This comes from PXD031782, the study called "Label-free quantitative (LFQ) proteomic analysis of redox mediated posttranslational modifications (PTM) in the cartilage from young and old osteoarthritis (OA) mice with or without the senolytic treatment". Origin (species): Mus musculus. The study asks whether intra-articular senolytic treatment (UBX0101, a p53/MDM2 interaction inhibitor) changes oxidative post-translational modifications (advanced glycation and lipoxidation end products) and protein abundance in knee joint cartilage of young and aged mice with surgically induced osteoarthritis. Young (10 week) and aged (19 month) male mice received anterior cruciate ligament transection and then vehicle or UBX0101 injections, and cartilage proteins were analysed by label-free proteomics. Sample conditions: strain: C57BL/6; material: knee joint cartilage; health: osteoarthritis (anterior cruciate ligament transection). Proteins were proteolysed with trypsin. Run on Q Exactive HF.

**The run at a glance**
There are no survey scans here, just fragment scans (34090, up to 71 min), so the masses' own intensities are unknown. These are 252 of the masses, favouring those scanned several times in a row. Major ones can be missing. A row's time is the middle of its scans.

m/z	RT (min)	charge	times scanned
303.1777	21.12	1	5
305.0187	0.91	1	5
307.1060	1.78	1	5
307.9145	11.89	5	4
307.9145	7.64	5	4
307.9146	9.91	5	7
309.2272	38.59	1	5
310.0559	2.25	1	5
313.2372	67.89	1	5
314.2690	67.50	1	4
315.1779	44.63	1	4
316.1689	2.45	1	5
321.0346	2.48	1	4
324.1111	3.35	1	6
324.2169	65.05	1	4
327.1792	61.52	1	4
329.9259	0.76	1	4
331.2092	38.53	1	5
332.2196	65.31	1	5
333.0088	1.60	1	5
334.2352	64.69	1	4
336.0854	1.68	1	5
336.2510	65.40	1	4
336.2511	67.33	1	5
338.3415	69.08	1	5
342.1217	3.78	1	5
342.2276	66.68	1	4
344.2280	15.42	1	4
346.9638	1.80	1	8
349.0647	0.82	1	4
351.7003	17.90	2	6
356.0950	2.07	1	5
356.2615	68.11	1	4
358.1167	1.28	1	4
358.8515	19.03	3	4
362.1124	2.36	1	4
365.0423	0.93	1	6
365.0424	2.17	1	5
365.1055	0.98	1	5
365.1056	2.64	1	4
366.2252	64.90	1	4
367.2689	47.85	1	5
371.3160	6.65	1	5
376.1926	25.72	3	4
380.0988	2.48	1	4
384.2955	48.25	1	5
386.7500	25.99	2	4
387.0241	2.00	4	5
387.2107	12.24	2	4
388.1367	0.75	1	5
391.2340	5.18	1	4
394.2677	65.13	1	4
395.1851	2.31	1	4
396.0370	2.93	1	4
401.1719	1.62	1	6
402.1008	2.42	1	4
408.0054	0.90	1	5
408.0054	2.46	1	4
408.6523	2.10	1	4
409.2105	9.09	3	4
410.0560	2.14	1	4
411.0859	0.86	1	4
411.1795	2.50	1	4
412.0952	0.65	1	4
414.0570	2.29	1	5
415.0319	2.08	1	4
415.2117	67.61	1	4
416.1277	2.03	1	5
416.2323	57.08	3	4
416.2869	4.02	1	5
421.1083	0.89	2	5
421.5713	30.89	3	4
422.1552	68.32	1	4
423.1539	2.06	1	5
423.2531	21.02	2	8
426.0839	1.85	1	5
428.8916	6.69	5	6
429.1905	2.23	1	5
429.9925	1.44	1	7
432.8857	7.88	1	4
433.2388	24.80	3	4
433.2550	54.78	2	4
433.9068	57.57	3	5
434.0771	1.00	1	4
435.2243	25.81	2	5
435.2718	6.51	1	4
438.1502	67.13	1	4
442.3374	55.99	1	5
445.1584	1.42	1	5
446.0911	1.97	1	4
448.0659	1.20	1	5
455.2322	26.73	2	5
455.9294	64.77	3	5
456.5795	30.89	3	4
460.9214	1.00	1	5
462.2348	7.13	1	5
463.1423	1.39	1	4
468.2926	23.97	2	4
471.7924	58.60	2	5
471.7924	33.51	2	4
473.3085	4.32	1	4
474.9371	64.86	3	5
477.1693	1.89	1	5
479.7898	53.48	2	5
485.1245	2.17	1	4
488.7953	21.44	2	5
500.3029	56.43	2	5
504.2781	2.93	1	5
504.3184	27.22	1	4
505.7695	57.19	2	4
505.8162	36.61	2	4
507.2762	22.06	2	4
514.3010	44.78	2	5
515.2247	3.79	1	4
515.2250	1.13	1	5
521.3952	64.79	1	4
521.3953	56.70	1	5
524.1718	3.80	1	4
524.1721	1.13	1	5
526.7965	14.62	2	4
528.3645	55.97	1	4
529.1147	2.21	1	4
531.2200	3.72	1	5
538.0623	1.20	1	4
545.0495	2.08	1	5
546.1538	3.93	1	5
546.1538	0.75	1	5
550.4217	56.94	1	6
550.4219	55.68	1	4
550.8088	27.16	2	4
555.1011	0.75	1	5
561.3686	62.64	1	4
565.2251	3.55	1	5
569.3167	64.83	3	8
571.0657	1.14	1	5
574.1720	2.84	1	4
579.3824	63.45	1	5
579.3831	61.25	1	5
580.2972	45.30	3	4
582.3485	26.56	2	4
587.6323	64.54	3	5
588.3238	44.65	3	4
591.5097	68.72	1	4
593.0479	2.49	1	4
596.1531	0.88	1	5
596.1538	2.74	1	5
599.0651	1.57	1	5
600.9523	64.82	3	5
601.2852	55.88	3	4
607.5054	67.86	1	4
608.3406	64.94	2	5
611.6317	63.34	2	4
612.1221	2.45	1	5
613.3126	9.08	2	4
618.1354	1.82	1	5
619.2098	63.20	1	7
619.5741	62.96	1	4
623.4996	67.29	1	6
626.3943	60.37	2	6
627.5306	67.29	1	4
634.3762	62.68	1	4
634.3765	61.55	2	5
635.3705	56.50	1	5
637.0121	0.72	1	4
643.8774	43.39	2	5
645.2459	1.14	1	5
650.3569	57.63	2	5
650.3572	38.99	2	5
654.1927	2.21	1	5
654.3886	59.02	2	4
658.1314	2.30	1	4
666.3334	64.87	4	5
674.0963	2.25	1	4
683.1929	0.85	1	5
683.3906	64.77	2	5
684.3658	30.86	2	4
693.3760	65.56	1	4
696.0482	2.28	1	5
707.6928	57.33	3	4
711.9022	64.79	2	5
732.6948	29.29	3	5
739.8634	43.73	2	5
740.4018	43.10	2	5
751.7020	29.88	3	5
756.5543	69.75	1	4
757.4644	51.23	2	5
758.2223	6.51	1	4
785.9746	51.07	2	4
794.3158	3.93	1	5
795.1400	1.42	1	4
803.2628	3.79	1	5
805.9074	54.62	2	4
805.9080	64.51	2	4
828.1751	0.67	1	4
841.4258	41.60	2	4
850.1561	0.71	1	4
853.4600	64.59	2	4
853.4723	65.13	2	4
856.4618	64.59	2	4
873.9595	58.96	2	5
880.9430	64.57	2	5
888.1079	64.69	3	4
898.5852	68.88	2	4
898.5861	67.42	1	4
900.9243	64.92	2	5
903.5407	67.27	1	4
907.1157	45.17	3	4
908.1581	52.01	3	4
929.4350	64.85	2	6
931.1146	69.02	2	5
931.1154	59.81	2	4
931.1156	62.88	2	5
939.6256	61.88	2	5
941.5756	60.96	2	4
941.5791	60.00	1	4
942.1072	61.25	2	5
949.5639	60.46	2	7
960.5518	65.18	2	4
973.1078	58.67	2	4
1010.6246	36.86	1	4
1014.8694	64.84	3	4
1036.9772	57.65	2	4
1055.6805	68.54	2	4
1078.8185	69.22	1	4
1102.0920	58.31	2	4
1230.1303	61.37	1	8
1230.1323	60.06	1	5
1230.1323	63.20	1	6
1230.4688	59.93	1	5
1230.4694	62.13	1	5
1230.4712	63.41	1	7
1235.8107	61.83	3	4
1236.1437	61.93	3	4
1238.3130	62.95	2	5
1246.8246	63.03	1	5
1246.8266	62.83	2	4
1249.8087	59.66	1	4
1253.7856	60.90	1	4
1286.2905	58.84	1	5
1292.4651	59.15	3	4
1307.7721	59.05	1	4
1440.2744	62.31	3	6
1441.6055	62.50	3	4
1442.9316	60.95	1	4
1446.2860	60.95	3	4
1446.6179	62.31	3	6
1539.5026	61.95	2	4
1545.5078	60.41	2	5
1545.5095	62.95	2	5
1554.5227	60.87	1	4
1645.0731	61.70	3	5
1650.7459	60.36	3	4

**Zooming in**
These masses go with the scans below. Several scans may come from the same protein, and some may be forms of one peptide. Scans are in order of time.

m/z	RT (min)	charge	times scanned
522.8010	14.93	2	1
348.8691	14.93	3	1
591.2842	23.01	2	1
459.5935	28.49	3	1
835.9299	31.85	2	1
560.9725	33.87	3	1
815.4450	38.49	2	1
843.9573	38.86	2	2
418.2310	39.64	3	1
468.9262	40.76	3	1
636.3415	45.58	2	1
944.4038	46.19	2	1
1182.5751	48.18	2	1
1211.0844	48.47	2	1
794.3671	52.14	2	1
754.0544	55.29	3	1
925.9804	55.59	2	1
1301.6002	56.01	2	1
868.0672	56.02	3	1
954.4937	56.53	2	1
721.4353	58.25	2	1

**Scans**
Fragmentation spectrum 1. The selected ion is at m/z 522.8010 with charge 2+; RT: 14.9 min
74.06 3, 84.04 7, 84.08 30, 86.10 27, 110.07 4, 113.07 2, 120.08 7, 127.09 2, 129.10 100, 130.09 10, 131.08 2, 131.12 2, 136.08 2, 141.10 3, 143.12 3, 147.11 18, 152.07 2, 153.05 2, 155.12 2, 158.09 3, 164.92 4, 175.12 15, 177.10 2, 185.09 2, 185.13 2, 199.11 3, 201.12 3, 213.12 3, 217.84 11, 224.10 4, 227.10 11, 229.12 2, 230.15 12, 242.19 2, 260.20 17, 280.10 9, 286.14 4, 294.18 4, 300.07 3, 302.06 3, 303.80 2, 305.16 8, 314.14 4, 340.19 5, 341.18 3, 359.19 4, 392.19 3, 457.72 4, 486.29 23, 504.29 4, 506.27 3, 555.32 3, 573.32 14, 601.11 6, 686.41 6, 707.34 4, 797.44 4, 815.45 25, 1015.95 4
Likeliest peptide: TKELSPELK
Confidence in the match: 99%
Also possible: n/a
Protein: Neutrophil gelatinase-associated lipocalin (Lcn2, P11672)
Labelled peaks:
74.06 a1
84.04 imm(E-H2O)
84.08 imm(K-NH3)
86.10 imm(L/I)
129.10 y1-H2O
130.09 y1-NH3
147.11 y1
213.12 b2-NH3
230.15 b2
242.19 y2-H2O
260.20 y2
314.14 internal-SPE
340.19 internal-PEL
341.18 b3-H2O
359.19 b3
486.29 y4
555.32 y5-H2O
573.32 y5
686.41 y6
797.44 y7-H2O
815.45 y7

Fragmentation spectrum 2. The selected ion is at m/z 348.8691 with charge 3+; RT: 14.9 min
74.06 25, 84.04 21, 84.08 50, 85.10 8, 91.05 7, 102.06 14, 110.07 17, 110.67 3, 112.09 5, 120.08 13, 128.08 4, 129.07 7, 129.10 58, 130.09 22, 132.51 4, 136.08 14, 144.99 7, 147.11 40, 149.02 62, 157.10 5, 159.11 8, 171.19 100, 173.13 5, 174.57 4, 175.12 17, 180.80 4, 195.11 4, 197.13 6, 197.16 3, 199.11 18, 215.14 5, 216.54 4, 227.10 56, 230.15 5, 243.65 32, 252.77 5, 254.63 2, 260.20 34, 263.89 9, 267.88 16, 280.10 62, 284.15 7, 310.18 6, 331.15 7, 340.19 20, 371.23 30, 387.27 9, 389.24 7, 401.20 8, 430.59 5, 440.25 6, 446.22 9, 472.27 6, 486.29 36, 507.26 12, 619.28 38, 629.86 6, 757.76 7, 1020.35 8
Same neutral mass as scan 1, at another charge and at about the same time. Shared peaks include that scan's b2, y1, y2 and y4.
Likeliest peptide: TKELSPELK
Confidence in the match: 99%
Also possible: n/a
Protein: Neutrophil gelatinase-associated lipocalin (Lcn2, P11672)
Labelled peaks:
74.06 y1^2
84.04 imm(E-H2O)
84.08 imm(K-NH3)
102.06 imm(E)
129.10 y1-H2O
130.09 y1-NH3
147.11 y1
230.15 b2
243.65 y4^2
260.20 y2
340.19 internal-PEL
371.23 y3-H2O
389.24 y3
472.27 b4
486.29 y4

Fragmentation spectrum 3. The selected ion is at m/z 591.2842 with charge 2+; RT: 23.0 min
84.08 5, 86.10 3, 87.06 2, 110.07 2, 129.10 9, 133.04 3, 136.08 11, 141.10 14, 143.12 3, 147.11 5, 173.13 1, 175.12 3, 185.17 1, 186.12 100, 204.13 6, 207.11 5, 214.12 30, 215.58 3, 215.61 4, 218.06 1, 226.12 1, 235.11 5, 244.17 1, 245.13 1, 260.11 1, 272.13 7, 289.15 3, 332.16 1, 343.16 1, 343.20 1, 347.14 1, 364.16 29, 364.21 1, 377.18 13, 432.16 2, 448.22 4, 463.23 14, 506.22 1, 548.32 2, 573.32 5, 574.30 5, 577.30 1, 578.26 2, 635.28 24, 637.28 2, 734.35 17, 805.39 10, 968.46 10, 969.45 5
Likeliest peptide: (+57.02)-GVYAVGDVC(+57.02)GK
Confidence in the match: 70%
Also possible: n/a
Protein: Glutathione reductase, mitochondrial (Gsr, P47791), if the peptide is right
Labelled peaks:
84.08 imm(K-NH3)
87.06 a1
129.10 y1-H2O
133.04 imm(C(cam))
136.08 imm(Y)
147.11 y1
186.12 a2
204.13 y2
207.11 internal-YA-CO
214.12 b2
218.06 internal-C(+57.02)G
235.11 internal-YA
260.11 internal-VC(+57.02)
272.13 internal-VGD
347.14 y3-NH3
364.16 y3
377.18 b3
432.16 internal-GDVC(+57.02)
448.22 b4
463.23 y4
578.26 y5
635.28 y6
734.35 y7
805.39 y8
968.46 y9

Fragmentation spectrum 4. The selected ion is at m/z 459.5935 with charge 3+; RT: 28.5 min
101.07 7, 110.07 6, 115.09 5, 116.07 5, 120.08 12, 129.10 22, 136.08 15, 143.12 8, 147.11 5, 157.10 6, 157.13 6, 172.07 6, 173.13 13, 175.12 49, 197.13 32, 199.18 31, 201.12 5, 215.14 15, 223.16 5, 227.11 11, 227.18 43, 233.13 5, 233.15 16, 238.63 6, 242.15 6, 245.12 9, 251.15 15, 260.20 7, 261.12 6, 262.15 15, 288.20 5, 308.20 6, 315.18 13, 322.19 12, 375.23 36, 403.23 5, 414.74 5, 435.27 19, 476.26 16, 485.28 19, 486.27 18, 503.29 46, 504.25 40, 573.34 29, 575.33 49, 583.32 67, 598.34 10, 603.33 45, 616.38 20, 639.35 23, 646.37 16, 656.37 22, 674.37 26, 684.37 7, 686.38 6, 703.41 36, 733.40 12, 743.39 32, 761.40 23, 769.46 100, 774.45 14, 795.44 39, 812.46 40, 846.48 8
Likeliest peptide: SRPYVASLQLSR
Confidence in the match: 99%
Also possible: n/a
Protein: Myeloblastin (Prtn3, Q61096)
Labelled peaks:
101.07 imm(Q)
136.08 imm(Y)
175.12 y1
227.11 b2-NH3
245.12 y2-NH3
262.15 y2
375.23 y3
485.28 y4-H2O
486.27 y4-NH3
503.29 y4
575.33 a5
603.33 b5
616.38 y5
646.37 a6
674.37 b6
686.38 y6-NH3
703.41 y6
733.40 a7
743.39 b7-H2O
761.40 b7
774.45 y7

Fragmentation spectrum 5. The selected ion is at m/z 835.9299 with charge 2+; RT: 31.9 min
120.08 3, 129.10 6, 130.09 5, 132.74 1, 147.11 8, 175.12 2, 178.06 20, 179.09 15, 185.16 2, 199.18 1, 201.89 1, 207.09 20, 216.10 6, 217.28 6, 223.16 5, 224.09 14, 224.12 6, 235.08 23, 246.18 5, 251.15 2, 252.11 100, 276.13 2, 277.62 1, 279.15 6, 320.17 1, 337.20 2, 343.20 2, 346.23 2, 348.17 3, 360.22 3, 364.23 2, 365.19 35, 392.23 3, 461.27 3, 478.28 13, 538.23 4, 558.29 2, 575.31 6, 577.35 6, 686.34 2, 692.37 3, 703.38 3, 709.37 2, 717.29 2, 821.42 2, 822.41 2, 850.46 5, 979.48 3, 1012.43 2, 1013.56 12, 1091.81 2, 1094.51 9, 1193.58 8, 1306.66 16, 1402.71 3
Likeliest peptide: (+57.02)-GHILVDEFQNTNVK
Confidence in the match: 65%
Also possible: GH(+57.02)ILVDEFQNTNVK [10%]
The peaks do not settle the modification site.
Protein: Glutathione reductase, mitochondrial (Gsr, P47791), if the peptide is right
Labelled peaks (top candidate):
120.08 imm(F)
129.10 y1-H2O
130.09 y1-NH3
147.11 y1
216.10 internal-NT
223.16 internal-HI-CO
224.12 a2
246.18 y2
251.15 internal-HI
252.11 b2
276.13 internal-FQ
337.20 a3
343.20 y3-NH3
360.22 y3
364.23 internal-HIL
365.19 b3
461.27 y4
478.28 b4
558.29 y5-NH3
575.31 y5
577.35 b5
692.37 b6
703.38 y6
821.42 b7
979.48 y8
1094.51 y9
1193.58 y10
1306.66 y11
1402.71 y12-NH3

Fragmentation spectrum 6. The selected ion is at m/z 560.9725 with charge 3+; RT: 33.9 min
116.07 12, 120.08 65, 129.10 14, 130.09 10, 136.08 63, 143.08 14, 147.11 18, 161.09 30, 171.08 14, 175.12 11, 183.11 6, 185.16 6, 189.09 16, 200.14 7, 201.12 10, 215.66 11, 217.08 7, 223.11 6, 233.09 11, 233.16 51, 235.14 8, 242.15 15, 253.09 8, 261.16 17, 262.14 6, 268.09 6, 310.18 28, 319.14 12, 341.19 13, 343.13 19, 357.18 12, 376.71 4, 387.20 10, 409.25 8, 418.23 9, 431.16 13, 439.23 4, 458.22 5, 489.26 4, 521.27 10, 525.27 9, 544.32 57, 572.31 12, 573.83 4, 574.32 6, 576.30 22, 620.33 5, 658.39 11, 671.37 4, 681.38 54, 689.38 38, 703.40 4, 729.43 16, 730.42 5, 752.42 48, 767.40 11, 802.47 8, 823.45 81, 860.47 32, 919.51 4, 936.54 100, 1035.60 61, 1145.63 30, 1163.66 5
Likeliest peptide: TSTDLQVLAAHGAQIR
Confidence in the match: 99%
Also possible: n/a
Protein: 5'-3' exonuclease PLD4 (Pld4, Q8BG07)
Labelled peaks:
143.08 internal-AA
161.09 a2
171.08 b2-H2O
175.12 y1
189.09 b2
217.08 internal-TD
242.15 internal-LQ
262.14 a3
357.18 internal-DLQ
376.71 y7^2
458.22 internal-TDLQ
544.32 y5
573.83 y11-NH3^2
681.38 y6
752.42 y7
823.45 y8
919.51 y9-NH3
936.54 y9
1035.60 y10
1163.66 y11

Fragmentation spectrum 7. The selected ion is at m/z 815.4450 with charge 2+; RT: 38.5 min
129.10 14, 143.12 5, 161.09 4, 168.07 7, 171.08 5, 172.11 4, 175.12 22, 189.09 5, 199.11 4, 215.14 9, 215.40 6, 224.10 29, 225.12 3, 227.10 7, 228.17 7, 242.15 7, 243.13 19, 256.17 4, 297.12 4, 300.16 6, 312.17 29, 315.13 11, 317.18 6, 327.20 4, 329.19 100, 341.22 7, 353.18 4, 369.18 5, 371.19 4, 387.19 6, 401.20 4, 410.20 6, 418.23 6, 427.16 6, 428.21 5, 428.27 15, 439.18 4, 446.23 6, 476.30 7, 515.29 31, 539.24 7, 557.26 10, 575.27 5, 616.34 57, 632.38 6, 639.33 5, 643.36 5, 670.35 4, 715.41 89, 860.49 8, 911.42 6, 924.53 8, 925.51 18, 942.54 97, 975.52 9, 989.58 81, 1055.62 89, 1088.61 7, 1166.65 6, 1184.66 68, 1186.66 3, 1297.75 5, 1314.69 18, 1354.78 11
Likeliest peptide: TSSGLELQVVTSVPGR
Confidence in the match: 99%
Also possible: n/a
Protein: Glutathione reductase, mitochondrial (Gsr, P47791)
Labelled peaks:
161.09 a2
171.08 b2-H2O
175.12 y1
189.09 b2
215.14 internal-LE-CO
225.12 internal-LE-H2O
242.15 internal-LQ
243.13 internal-LE
300.16 internal-GLE
312.17 y3-NH3
315.13 b4-H2O
327.20 internal-QVV
329.19 y3
341.22 internal-LQV
353.18 internal-ELQ-H2O
371.19 internal-ELQ
387.19 internal-SGLE
418.23 a5
428.21 b5-H2O
446.23 b5
515.29 y5
557.26 b6-H2O
575.27 b6
616.34 y6
715.41 y7
924.53 y9-H2O
925.51 y9-NH3
942.54 y9
1055.62 y10
1166.65 y11-H2O
1184.66 y11
1297.75 y12
1354.78 y13

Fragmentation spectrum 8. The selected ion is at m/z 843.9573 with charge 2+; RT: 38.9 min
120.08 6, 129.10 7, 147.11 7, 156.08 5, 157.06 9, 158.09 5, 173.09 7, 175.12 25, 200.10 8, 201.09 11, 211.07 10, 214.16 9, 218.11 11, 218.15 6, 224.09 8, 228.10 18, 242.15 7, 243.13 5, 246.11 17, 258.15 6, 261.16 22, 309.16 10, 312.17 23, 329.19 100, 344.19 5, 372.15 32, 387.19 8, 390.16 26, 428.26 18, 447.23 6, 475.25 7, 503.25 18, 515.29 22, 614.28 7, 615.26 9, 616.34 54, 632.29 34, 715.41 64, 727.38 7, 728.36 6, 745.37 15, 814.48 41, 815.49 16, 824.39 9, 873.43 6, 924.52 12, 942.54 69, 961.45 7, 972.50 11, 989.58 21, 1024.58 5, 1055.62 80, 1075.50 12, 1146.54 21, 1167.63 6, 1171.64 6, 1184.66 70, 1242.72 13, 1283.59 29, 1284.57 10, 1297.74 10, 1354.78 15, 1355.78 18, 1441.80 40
Likeliest peptide: (+57.02)-TSSGLELQVVTSVPGR
Confidence in the match: 45%
Also possible: n/a
Protein: Glutathione reductase, mitochondrial (Gsr, P47791), if the peptide is right
Labelled peaks:
158.09 y1-NH3
175.12 y1
214.16 internal-LQ-CO
218.11 a2
228.10 b2-H2O
242.15 internal-LQ
243.13 internal-LE
246.11 b2
258.15 internal-SGL
312.17 y3-NH3
329.19 y3
372.15 b4-H2O
387.19 internal-SGLE
390.16 b4
428.26 y4
475.25 a5
503.25 b5
515.29 y5
614.28 b6-H2O
616.34 y6
632.29 b6
715.41 y7
745.37 b7
814.48 y8
873.43 b8
924.52 y9-H2O
942.54 y9
972.50 b9
1055.62 y10
1167.63 y11-NH3
1184.66 y11
1297.74 y12
1441.80 y14

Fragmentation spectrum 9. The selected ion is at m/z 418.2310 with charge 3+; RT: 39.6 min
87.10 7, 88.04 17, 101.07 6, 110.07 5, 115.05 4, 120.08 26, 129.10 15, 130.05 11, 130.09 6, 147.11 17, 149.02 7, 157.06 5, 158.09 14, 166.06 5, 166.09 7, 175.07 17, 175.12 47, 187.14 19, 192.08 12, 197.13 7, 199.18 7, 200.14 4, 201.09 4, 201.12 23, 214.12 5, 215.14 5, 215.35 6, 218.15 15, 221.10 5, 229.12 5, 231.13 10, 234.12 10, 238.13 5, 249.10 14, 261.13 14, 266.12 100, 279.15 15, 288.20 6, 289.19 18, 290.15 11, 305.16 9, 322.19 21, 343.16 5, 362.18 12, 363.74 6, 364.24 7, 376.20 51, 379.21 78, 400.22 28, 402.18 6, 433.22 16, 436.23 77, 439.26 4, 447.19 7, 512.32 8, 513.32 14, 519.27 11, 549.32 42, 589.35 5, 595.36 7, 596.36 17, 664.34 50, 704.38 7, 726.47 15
Likeliest peptide: (+57.02)-AHLPLDINFR
Confidence in the match: 50%
Also possible: AH(+57.02)LPLDINFR [20%]
The peaks do not settle the modification site.
Protein: Laminin subunit alpha-4 (Lama4, P97927), if the peptide is right
Labelled peaks (top candidate):
88.04 imm(D)
101.07 a1
110.07 imm(H)
120.08 imm(F)
158.09 y1-NH3
175.12 y1
201.12 internal-LD-CO
229.12 internal-LD
238.13 a2
266.12 b2
305.16 y2-NH3
322.19 y2
343.16 internal-DIN
379.21 b3
436.23 y3
439.26 internal-LPLD
549.32 y4
589.35 b5
664.34 y5
704.38 b6

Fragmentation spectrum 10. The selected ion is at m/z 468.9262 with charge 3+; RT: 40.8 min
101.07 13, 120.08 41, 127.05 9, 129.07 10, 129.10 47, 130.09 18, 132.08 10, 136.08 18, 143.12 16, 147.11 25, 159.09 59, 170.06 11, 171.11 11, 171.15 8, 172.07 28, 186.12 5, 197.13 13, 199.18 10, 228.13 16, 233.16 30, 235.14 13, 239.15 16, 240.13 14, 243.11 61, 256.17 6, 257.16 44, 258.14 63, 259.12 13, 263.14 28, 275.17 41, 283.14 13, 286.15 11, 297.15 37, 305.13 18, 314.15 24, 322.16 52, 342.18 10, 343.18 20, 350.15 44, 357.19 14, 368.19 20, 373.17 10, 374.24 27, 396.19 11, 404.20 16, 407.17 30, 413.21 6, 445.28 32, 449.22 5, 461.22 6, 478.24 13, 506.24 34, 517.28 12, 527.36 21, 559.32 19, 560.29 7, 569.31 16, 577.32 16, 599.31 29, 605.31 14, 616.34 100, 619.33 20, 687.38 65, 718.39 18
Likeliest peptide: WYVVGLAGNAVQK
Confidence in the match: 99%
Also possible: n/a
Protein: Neutrophil gelatinase-associated lipocalin (Lcn2, P11672)
Labelled peaks:
101.07 imm(Q)
129.07 internal-AG
129.10 y1-H2O
130.09 y1-NH3
136.08 imm(Y)
143.12 internal-GL-CO
147.11 y1
159.09 imm(W)
171.11 internal-GL
172.07 internal-GN
228.13 internal-VQ
235.14 internal-YV-CO
243.11 internal-AGN
256.17 internal-VVG
257.16 y2-H2O
258.14 y2-NH3
263.14 internal-YV
275.17 y2
314.15 internal-AGNA
322.16 a2
342.18 internal-GNAV
350.15 b2
374.24 y3
413.21 internal-NAVQ
445.28 y4
449.22 b3
559.32 y5
577.32 a5
599.31 y6-NH3
605.31 b5
616.34 y6
687.38 y7
718.39 b6

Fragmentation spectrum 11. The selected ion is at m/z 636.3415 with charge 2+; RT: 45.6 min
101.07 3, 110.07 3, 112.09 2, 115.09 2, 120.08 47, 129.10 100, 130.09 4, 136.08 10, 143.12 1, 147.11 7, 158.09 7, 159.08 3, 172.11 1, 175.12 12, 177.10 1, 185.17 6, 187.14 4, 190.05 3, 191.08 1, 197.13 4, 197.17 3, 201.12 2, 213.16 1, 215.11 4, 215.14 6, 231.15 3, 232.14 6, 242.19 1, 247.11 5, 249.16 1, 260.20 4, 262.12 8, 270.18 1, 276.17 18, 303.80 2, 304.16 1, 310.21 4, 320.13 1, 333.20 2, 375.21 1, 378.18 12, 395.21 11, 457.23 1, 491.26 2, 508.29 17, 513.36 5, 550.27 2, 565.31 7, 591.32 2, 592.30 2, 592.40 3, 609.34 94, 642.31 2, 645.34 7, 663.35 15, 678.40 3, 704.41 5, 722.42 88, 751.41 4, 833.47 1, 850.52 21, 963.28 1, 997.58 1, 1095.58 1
Likeliest peptide: (-17.03)-QYFKITLYGR
Confidence in the match: 99%
Also possible: n/a
Protein: Neutrophil gelatinase-associated lipocalin (Lcn2, P11672)
Labelled peaks:
101.07 imm(Q)
112.09 imm(R-NH3)
120.08 imm(F)
136.08 imm(Y)
158.09 y1-NH3
175.12 y1
187.14 internal-IT-CO
197.13 internal-IT-H2O
215.11 y2-NH3
215.14 internal-IT
232.14 y2
242.19 internal-KI
247.11 a2
276.17 internal-FK
378.18 y3-NH3
395.21 y3
491.26 y4-NH3
508.29 y4
550.27 b4
591.32 y5-H2O
609.34 y5
645.34 b5-H2O
663.35 b5
704.41 y6-H2O
722.42 y6
850.52 y7
997.58 y8

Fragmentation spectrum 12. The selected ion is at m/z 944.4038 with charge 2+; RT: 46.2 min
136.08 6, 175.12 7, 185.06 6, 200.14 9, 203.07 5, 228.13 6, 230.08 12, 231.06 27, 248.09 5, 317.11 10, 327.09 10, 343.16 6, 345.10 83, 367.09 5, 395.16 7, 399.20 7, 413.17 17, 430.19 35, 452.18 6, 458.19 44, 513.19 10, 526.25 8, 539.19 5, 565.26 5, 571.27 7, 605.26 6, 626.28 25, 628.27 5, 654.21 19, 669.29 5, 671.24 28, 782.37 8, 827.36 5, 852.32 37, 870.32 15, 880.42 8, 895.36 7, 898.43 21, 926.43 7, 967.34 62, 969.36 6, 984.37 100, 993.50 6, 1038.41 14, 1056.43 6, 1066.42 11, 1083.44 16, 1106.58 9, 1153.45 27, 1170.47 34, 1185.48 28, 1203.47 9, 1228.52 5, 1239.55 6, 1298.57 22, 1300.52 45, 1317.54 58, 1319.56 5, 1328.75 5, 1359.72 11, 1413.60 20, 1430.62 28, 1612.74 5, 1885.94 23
Likeliest peptide: DDNIIFSVPTDQC(+57.02)IDN and a sodium ion in place of a proton (+21.982 Da), position not fixed by the fragments
Confidence in the match: 90%
Also possible: n/a
Protein: Neutrophil gelatinase-associated lipocalin (Lcn2, P11672)
Labelled peaks:
200.14 internal-NI-CO
203.07 a2
228.13 internal-NI
230.08 internal-DN
231.06 b2
317.11 a3
327.09 b3-H2O
343.16 internal-DNI
345.10 b3
430.19 a4
458.19 b4
539.19 internal-QC(+57.02)ID(+21.98)
571.27 b5
654.21 y5-NH3
671.24 y5
967.34 y8-NH3
984.37 y8
1066.42 y9-NH3
1083.44 y9
1153.45 y10-NH3
1170.47 y10
1300.52 y11-NH3
1317.54 y11
1413.60 y12-NH3
1430.62 y12

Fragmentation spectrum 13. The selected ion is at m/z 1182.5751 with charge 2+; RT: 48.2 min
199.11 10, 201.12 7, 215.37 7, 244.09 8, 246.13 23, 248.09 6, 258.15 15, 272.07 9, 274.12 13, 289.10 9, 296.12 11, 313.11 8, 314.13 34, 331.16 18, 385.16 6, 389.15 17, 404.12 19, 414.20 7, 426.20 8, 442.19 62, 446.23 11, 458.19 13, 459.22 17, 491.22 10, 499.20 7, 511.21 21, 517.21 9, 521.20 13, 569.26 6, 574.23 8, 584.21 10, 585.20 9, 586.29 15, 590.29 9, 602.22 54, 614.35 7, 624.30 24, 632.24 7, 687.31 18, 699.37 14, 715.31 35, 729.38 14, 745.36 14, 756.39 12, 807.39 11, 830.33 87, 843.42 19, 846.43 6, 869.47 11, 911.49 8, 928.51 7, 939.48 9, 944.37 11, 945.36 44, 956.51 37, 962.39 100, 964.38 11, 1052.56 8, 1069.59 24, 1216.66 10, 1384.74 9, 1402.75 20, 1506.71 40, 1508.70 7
Likeliest peptide: SLGLKDDNIIFSVPTDQC(+57.02)IDN
Confidence in the match: 99%
Also possible: n/a
Protein: Neutrophil gelatinase-associated lipocalin (Lcn2, P11672)
Labelled peaks:
201.12 b2
248.09 y2
258.15 b3
296.12 internal-PTD-H2O
314.13 internal-PTD
389.15 internal-C(+57.02)ID
404.12 internal-DQC(+57.02)
442.19 internal-PTDQ
458.19 internal-DDNI
517.21 internal-DQC(+57.02)I
521.20 y4
602.22 internal-PTDQC(+57.02)
614.35 b6
632.24 y5-NH3
715.31 internal-PTDQC(+57.02)I
729.38 b7
843.42 b8
928.51 a9
939.48 b9-NH3
945.36 y8-NH3
956.51 b9
962.39 y8
1052.56 b10-NH3
1069.59 b10
1216.66 b11
1384.74 b13-H2O
1402.75 b13

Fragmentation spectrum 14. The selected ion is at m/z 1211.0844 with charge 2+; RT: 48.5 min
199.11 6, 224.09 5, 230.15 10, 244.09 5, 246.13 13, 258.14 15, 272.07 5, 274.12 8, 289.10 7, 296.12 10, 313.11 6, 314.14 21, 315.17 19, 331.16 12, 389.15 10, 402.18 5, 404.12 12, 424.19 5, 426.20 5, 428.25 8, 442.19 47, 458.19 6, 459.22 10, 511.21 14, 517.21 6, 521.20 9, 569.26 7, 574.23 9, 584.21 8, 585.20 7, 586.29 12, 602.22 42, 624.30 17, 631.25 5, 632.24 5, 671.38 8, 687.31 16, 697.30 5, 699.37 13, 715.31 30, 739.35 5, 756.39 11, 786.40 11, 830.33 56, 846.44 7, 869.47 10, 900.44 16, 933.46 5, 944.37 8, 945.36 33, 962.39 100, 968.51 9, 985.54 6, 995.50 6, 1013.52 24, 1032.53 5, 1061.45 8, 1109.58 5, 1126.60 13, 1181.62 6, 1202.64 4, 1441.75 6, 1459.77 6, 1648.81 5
Against scan 13, this peptide measures about 57.02 Da heavier. Recurring here: that scan's y4 and y8. Moved by the same mass: that scan's b2 to 258.14, b3 to 315.17, b6 to 671.38, b7 to 786.40, b8 to 900.44.
Likeliest peptide: (+57.02)-SLGLKDDNIIFSVPTDQC(+57.02)IDN
Confidence in the match: 75%
Also possible: n/a
Protein: Neutrophil gelatinase-associated lipocalin (Lcn2, P11672), if the peptide is right
Labelled peaks:
230.15 a2
258.14 b2
296.12 internal-PTD-H2O
314.14 internal-PTD
315.17 b3
389.15 internal-C(+57.02)ID
402.18 internal-QC(+57.02)I
404.12 internal-DQC(+57.02)
428.25 b4
442.19 internal-PTDQ
458.19 internal-DDNI
517.21 internal-DQC(+57.02)I
521.20 y4
602.22 internal-PTDQC(+57.02)
631.25 y5-H2O
632.24 y5-NH3
671.38 b6
715.31 internal-PTDQC(+57.02)I
786.40 b7
900.44 b8
944.37 y8-H2O
945.36 y8-NH3
962.39 y8
995.50 b9-H2O
1013.52 b9
1061.45 y9
1109.58 b10-NH3
1126.60 b10
1441.75 b13-H2O
1459.77 b13

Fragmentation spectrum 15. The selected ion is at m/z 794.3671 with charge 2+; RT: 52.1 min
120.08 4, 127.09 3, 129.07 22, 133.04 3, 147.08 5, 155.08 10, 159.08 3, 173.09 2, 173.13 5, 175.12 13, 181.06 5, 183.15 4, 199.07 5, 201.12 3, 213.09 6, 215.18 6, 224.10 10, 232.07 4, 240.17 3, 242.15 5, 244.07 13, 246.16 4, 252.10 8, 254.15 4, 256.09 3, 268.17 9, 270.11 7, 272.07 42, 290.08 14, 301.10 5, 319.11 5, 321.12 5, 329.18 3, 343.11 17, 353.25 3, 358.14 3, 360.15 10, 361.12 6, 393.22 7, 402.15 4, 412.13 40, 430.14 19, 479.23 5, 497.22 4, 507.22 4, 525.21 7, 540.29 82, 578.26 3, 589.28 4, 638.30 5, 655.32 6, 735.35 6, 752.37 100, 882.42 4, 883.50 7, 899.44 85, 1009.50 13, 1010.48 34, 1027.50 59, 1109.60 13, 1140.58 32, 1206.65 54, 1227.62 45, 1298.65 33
Likeliest peptide: EC(+57.02)ASLQFPDFFAR
Confidence in the match: 99%
Also possible: n/a
Protein: Myeloblastin (Prtn3, Q61096)
Labelled peaks:
120.08 imm(F)
133.04 imm(C(cam))
159.08 internal-AS
173.13 internal-SL-CO
175.12 y1
201.12 internal-SL
213.09 internal-PD
232.07 internal-C(+57.02)A
242.15 internal-LQ
246.16 y2
272.07 b2-H2O
290.08 b2
301.10 internal-C(+57.02)AS-H2O
319.11 internal-C(+57.02)AS
329.18 internal-SLQ
343.11 b3-H2O
360.15 internal-FPD
361.12 b3
393.22 y3
430.14 b4-H2O
507.22 internal-FPDF
540.29 y4
578.26 internal-PDFFA
638.30 y5-NH3
655.32 y5
735.35 y6-NH3
752.37 y6
882.42 y7-NH3
899.44 y7
1009.50 y8-H2O
1010.48 y8-NH3
1027.50 y8
1140.58 y9
1227.62 y10
1298.65 y11
Another precursor seems to contribute: GPILPPESFVVLYR, 2+, precursor 793.95. Ions: b2 155.08, b3 268.17, y7 883.50, y9 1109.60, y10 1206.65

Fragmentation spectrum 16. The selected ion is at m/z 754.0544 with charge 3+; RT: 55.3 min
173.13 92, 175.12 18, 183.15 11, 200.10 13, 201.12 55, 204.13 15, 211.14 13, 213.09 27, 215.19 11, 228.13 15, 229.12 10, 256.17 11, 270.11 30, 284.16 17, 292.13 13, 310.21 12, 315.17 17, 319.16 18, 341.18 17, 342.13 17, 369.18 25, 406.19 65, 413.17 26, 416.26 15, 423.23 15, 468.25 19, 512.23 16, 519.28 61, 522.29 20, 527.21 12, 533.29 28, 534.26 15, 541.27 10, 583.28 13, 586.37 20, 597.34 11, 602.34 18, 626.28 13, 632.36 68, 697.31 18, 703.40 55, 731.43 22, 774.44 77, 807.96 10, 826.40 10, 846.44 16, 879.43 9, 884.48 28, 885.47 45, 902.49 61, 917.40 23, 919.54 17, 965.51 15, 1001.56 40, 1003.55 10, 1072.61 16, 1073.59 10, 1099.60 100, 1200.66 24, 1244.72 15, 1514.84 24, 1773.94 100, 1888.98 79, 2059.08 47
Likeliest peptide: SINPDEAVAYGAAVQAAILSGDK
Confidence in the match: 90%
Also possible: n/a
Labelled peaks:
173.13 a2
200.10 internal-QA
201.12 b2
213.09 internal-PD
228.13 internal-IN
256.17 internal-AAI
292.13 internal-AYG
315.17 b3
319.16 y3
342.13 internal-PDE
406.19 y4
413.17 internal-PDEA
519.28 y5
632.36 y6
703.40 y7
774.44 y8
826.40 b8
879.43 b9-H2O
884.48 y9-H2O
885.47 y9-NH3
902.49 y9
1001.56 y10
1072.61 y11
1200.66 y13

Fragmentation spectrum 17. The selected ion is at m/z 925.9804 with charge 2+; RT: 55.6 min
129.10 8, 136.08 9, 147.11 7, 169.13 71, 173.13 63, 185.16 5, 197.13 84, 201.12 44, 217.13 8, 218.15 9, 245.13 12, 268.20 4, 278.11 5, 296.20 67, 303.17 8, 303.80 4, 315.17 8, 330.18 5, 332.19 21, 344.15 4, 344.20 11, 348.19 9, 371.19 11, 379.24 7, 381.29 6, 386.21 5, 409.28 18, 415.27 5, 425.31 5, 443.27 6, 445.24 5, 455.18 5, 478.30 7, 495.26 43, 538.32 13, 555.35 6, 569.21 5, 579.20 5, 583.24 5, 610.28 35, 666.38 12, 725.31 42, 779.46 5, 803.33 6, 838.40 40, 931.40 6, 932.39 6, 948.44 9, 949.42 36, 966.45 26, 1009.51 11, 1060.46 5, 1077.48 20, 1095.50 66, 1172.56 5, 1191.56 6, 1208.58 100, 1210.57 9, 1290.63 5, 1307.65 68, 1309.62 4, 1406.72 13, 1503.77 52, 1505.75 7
Likeliest peptide: SLFPVVLEQLDDYNAK
Confidence in the match: 99%
Also possible: n/a
Protein: Laminin subunit alpha-4 (Lama4, P97927)
Labelled peaks:
129.10 y1-H2O
136.08 imm(Y)
147.11 y1
169.13 internal-PV-CO
173.13 a2
197.13 internal-PV
201.12 b2
217.13 internal-FP-CO
218.15 y2
245.13 internal-FP
278.11 internal-YN
296.20 internal-PVV
315.17 y3-NH3
330.18 b3-H2O
332.19 y3
344.15 internal-LDD
344.20 internal-FPV
348.19 b3
371.19 internal-LEQ
409.28 internal-PVVL
443.27 internal-FPVV
445.24 b4
495.26 y4
538.32 internal-PVVLE
610.28 y5
666.38 internal-PVVLEQ
725.31 y6
838.40 y7
948.44 y8-H2O
949.42 y8-NH3
966.45 y8
1077.48 y9-H2O
1095.50 y9
1191.56 y10-NH3
1208.58 y10
1290.63 y11-NH3
1307.65 y11
1406.72 y12
1503.77 y13

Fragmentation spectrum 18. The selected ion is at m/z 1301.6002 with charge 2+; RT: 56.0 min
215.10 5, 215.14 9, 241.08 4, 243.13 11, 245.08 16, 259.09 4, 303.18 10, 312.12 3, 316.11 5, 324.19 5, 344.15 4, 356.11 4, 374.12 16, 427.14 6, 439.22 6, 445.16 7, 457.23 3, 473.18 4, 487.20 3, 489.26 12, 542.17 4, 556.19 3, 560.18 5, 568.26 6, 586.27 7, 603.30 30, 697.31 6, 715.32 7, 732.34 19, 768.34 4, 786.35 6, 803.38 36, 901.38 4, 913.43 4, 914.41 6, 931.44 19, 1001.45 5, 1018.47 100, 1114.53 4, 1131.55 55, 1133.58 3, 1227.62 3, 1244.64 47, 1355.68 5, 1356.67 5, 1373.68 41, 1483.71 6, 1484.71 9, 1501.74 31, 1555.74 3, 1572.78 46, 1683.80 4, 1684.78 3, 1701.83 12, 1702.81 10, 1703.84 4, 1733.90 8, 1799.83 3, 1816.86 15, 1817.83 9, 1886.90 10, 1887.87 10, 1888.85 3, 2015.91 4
Likeliest peptide: ELVDEEADEAQELLSQAENWQR
Confidence in the match: 99%
Also possible: n/a
Protein: Laminin subunit alpha-4 (Lama4, P97927)
Labelled peaks:
215.10 internal-VD
215.14 a2
241.08 internal-EE-H2O
243.13 b2
245.08 internal-DE
259.09 internal-EE
303.18 y2
316.11 internal-EAD
324.19 b3-H2O
344.15 internal-VDE
356.11 internal-DEE-H2O
374.12 internal-DEE
439.22 b4-H2O
445.16 internal-DEEA
457.23 b4
489.26 y3
568.26 b5-H2O
586.27 b5
603.30 y4
697.31 b6-H2O
715.32 b6
732.34 y5
768.34 b7-H2O
786.35 b7
803.38 y6
901.38 b8
913.43 y7-H2O
914.41 y7-NH3
931.44 y7
1001.45 y8-NH3
1018.47 y8
1114.53 y9-NH3
1131.55 y9
1227.62 y10-NH3
1244.64 y10
1355.68 y11-H2O
1356.67 y11-H2O isotope
1373.68 y11
1484.71 y12-NH3
1501.74 y12
1555.74 y13-NH3
1572.78 y13
1683.80 y14-H2O
1684.78 y14-NH3
1701.83 y14
1799.83 b16
1816.86 y15
1887.87 y16

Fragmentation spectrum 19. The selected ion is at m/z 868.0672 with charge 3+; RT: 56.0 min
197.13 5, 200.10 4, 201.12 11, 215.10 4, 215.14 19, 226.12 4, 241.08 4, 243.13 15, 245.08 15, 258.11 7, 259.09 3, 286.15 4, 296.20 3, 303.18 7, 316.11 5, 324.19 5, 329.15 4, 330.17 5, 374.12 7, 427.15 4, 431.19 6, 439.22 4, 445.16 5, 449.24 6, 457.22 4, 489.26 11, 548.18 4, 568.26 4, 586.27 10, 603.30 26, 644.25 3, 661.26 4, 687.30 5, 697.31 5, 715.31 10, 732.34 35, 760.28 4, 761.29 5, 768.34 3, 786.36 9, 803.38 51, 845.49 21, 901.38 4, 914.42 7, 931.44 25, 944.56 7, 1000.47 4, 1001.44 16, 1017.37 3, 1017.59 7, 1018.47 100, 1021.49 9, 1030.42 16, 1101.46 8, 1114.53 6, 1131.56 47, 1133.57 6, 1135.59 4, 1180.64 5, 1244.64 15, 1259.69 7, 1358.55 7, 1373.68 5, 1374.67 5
Same neutral mass as scan 18, in a different charge state and at about the same time. Shared peaks include that scan's y4, y5, y6, y7, y8, y9, y10 and y11.
Likeliest peptide: ELVDEEADEAQELLSQAENWQR
Confidence in the match: 99%
Also possible: n/a
Protein: Laminin subunit alpha-4 (Lama4, P97927)
Labelled peaks:
200.10 internal-AQ
201.12 internal-LS
215.10 internal-VD
215.14 a2
241.08 internal-EE-H2O
243.13 b2
245.08 internal-DE
258.11 internal-QE
259.09 internal-EE
286.15 y2-NH3
303.18 y2
316.11 internal-EAD
324.19 b3-H2O
329.15 internal-EAQ
374.12 internal-DEE
439.22 b4-H2O
445.16 internal-DEEA
457.22 b4
489.26 y3
568.26 b5-H2O
586.27 b5
603.30 y4
697.31 b6-H2O
715.31 b6
732.34 y5
768.34 b7-H2O
786.36 b7
803.38 y6
901.38 b8
914.42 y7-NH3
931.44 y7
1000.47 y8-H2O
1001.44 y8-NH3
1018.47 y8
1030.42 b9
1101.46 b10
1114.53 y9-NH3
1131.56 y9
1244.64 y10
1358.55 b12
1373.68 y11

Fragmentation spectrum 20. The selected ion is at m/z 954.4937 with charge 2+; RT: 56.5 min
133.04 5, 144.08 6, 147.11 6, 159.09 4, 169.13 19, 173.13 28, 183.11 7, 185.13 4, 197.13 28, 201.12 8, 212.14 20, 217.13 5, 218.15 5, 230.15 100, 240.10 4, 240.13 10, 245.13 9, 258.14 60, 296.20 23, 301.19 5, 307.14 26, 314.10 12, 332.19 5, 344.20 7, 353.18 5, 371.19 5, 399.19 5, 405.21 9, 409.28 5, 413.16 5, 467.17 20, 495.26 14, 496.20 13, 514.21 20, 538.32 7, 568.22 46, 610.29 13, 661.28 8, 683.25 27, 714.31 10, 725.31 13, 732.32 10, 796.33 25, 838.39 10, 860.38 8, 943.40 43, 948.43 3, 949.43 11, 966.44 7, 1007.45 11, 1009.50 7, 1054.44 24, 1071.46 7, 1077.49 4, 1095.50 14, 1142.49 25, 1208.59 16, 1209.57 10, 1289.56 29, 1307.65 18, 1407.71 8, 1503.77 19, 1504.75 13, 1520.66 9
Compared with scan 17, the neutral mass is about 57.03 Da heavier. The peaks in common include scan 17's y5, y6, y7, y8, y9, y10, y11 and y13. Shifted by that mass: that scan's b2 to 258.14, b3 to 405.21.
Likeliest peptide: (+57.02)-SLFPVVLEQLDDYNAK
Confidence in the match: 70%
Also possible: n/a
Protein: Laminin subunit alpha-4 (Lama4, P97927), if the peptide is right
Labelled peaks:
147.11 y1
201.12 y2-NH3
218.15 y2
230.15 a2
240.13 b2-H2O
258.14 b2
296.20 internal-PVV
332.19 y3
344.20 internal-FPV
353.18 internal-LEQ-H2O
371.19 internal-LEQ
405.21 b3
409.28 internal-PVVL
495.26 y4
538.32 internal-PVVLE
610.29 y5
725.31 y6
838.39 y7
948.43 y8-H2O
949.43 y8-NH3
966.44 y8
1077.49 y9-H2O
1095.50 y9
1208.59 y10
1307.65 y11
1503.77 y13

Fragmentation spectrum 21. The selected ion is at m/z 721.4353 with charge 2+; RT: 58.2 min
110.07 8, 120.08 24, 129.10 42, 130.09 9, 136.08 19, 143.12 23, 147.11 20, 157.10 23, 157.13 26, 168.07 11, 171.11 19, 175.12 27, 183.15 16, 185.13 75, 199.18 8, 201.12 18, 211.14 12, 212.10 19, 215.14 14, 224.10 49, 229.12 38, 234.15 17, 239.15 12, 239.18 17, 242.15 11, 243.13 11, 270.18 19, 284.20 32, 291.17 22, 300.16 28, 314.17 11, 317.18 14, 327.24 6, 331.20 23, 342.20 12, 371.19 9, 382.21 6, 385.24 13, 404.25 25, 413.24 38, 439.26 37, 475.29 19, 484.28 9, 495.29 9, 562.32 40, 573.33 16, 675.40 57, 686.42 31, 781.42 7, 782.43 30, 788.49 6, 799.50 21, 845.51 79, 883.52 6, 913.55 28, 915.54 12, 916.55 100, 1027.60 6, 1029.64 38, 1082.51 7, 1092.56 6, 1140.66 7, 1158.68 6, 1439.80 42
Likeliest peptide: IAVEIAGILSALGSK
Confidence in the match: 99%
Also possible: n/a
Protein: Glutathione reductase, mitochondrial (Gsr, P47791)
Labelled peaks:
129.10 y1-H2O
130.09 y1-NH3
143.12 internal-AV-CO
147.11 y1
157.13 a2
171.11 internal-AV
185.13 b2
201.12 internal-LS
215.14 internal-EI-CO
229.12 internal-VE
234.15 y2
242.15 internal-IAG
243.13 internal-EI
284.20 b3
291.17 y3
300.16 internal-AVE
314.17 internal-EIA
342.20 internal-VEI
371.19 internal-EIAG
385.24 a4
404.25 y4
413.24 b4
475.29 y5
562.32 y6
675.40 y7
788.49 y8
845.51 y9
916.55 y10
1029.64 y11
1140.66 y12-H2O
1158.68 y12

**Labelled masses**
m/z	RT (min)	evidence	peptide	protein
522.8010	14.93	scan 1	TKELSPELK	Lcn2
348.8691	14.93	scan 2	TKELSPELK	Lcn2
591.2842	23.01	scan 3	(+57.02)-GVYAVGDVC(+57.02)GK (uncertain)	Gsr, if the peptide is right
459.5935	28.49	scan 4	SRPYVASLQLSR	Prtn3
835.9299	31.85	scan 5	(+57.02)-GHILVDEFQNTNVK (uncertain)	Gsr, if the peptide is right
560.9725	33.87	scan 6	TSTDLQVLAAHGAQIR	Pld4
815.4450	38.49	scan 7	TSSGLELQVVTSVPGR	Gsr
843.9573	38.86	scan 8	(+57.02)-TSSGLELQVVTSVPGR (only a guess)	Gsr, if the peptide is right
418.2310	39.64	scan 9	(+57.02)-AHLPLDINFR (uncertain)	Lama4, if the peptide is right
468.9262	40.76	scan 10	WYVVGLAGNAVQK	Lcn2
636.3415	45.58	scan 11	(-17.03)-QYFKITLYGR	Lcn2
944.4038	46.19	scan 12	DDNIIFSVPTDQC(+57.02)IDN and a sodium ion in place of a proton (+21.982 Da), position not fixed by the fragments	Lcn2
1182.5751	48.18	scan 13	SLGLKDDNIIFSVPTDQC(+57.02)IDN	Lcn2
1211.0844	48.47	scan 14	(+57.02)-SLGLKDDNIIFSVPTDQC(+57.02)IDN (uncertain)	Lcn2, if the peptide is right
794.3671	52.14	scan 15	EC(+57.02)ASLQFPDFFAR	Prtn3
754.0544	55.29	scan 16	SINPDEAVAYGAAVQAAILSGDK	-
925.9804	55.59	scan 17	SLFPVVLEQLDDYNAK	Lama4
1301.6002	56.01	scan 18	ELVDEEADEAQELLSQAENWQR	Lama4
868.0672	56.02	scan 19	ELVDEEADEAQELLSQAENWQR	Lama4
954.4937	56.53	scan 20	(+57.02)-SLFPVVLEQLDDYNAK (uncertain)	Lama4, if the peptide is right
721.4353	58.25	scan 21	IAVEIAGILSALGSK	Gsr

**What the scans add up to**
- Scans 1, 2, 10, 11, 12 and 13: 5 peptides of Neutrophil gelatinase-associated lipocalin (Lcn2, P11672). These scans cover residues 51-63, 153-171 and 180-200 of its 200 residues. Scan 14 may belong here too.
- Scans 4 and 15: 2 peptides of Myeloblastin (Prtn3, Q61096). These scans cover residues 40-51 and 225-237 of its 254 residues.
- Scans 7 and 21: 2 peptides of Glutathione reductase, mitochondrial (Gsr, P47791). These scans cover residues 220-234 and 279-294 of its 500 residues. Scans 3, 5 and 8 may belong here too.
- Scans 17, 18 and 19: 2 peptides of Laminin subunit alpha-4 (Lama4, P97927). These scans cover residues 434-455 and 462-477 of its 1816 residues. Scans 9 and 20 may belong here too.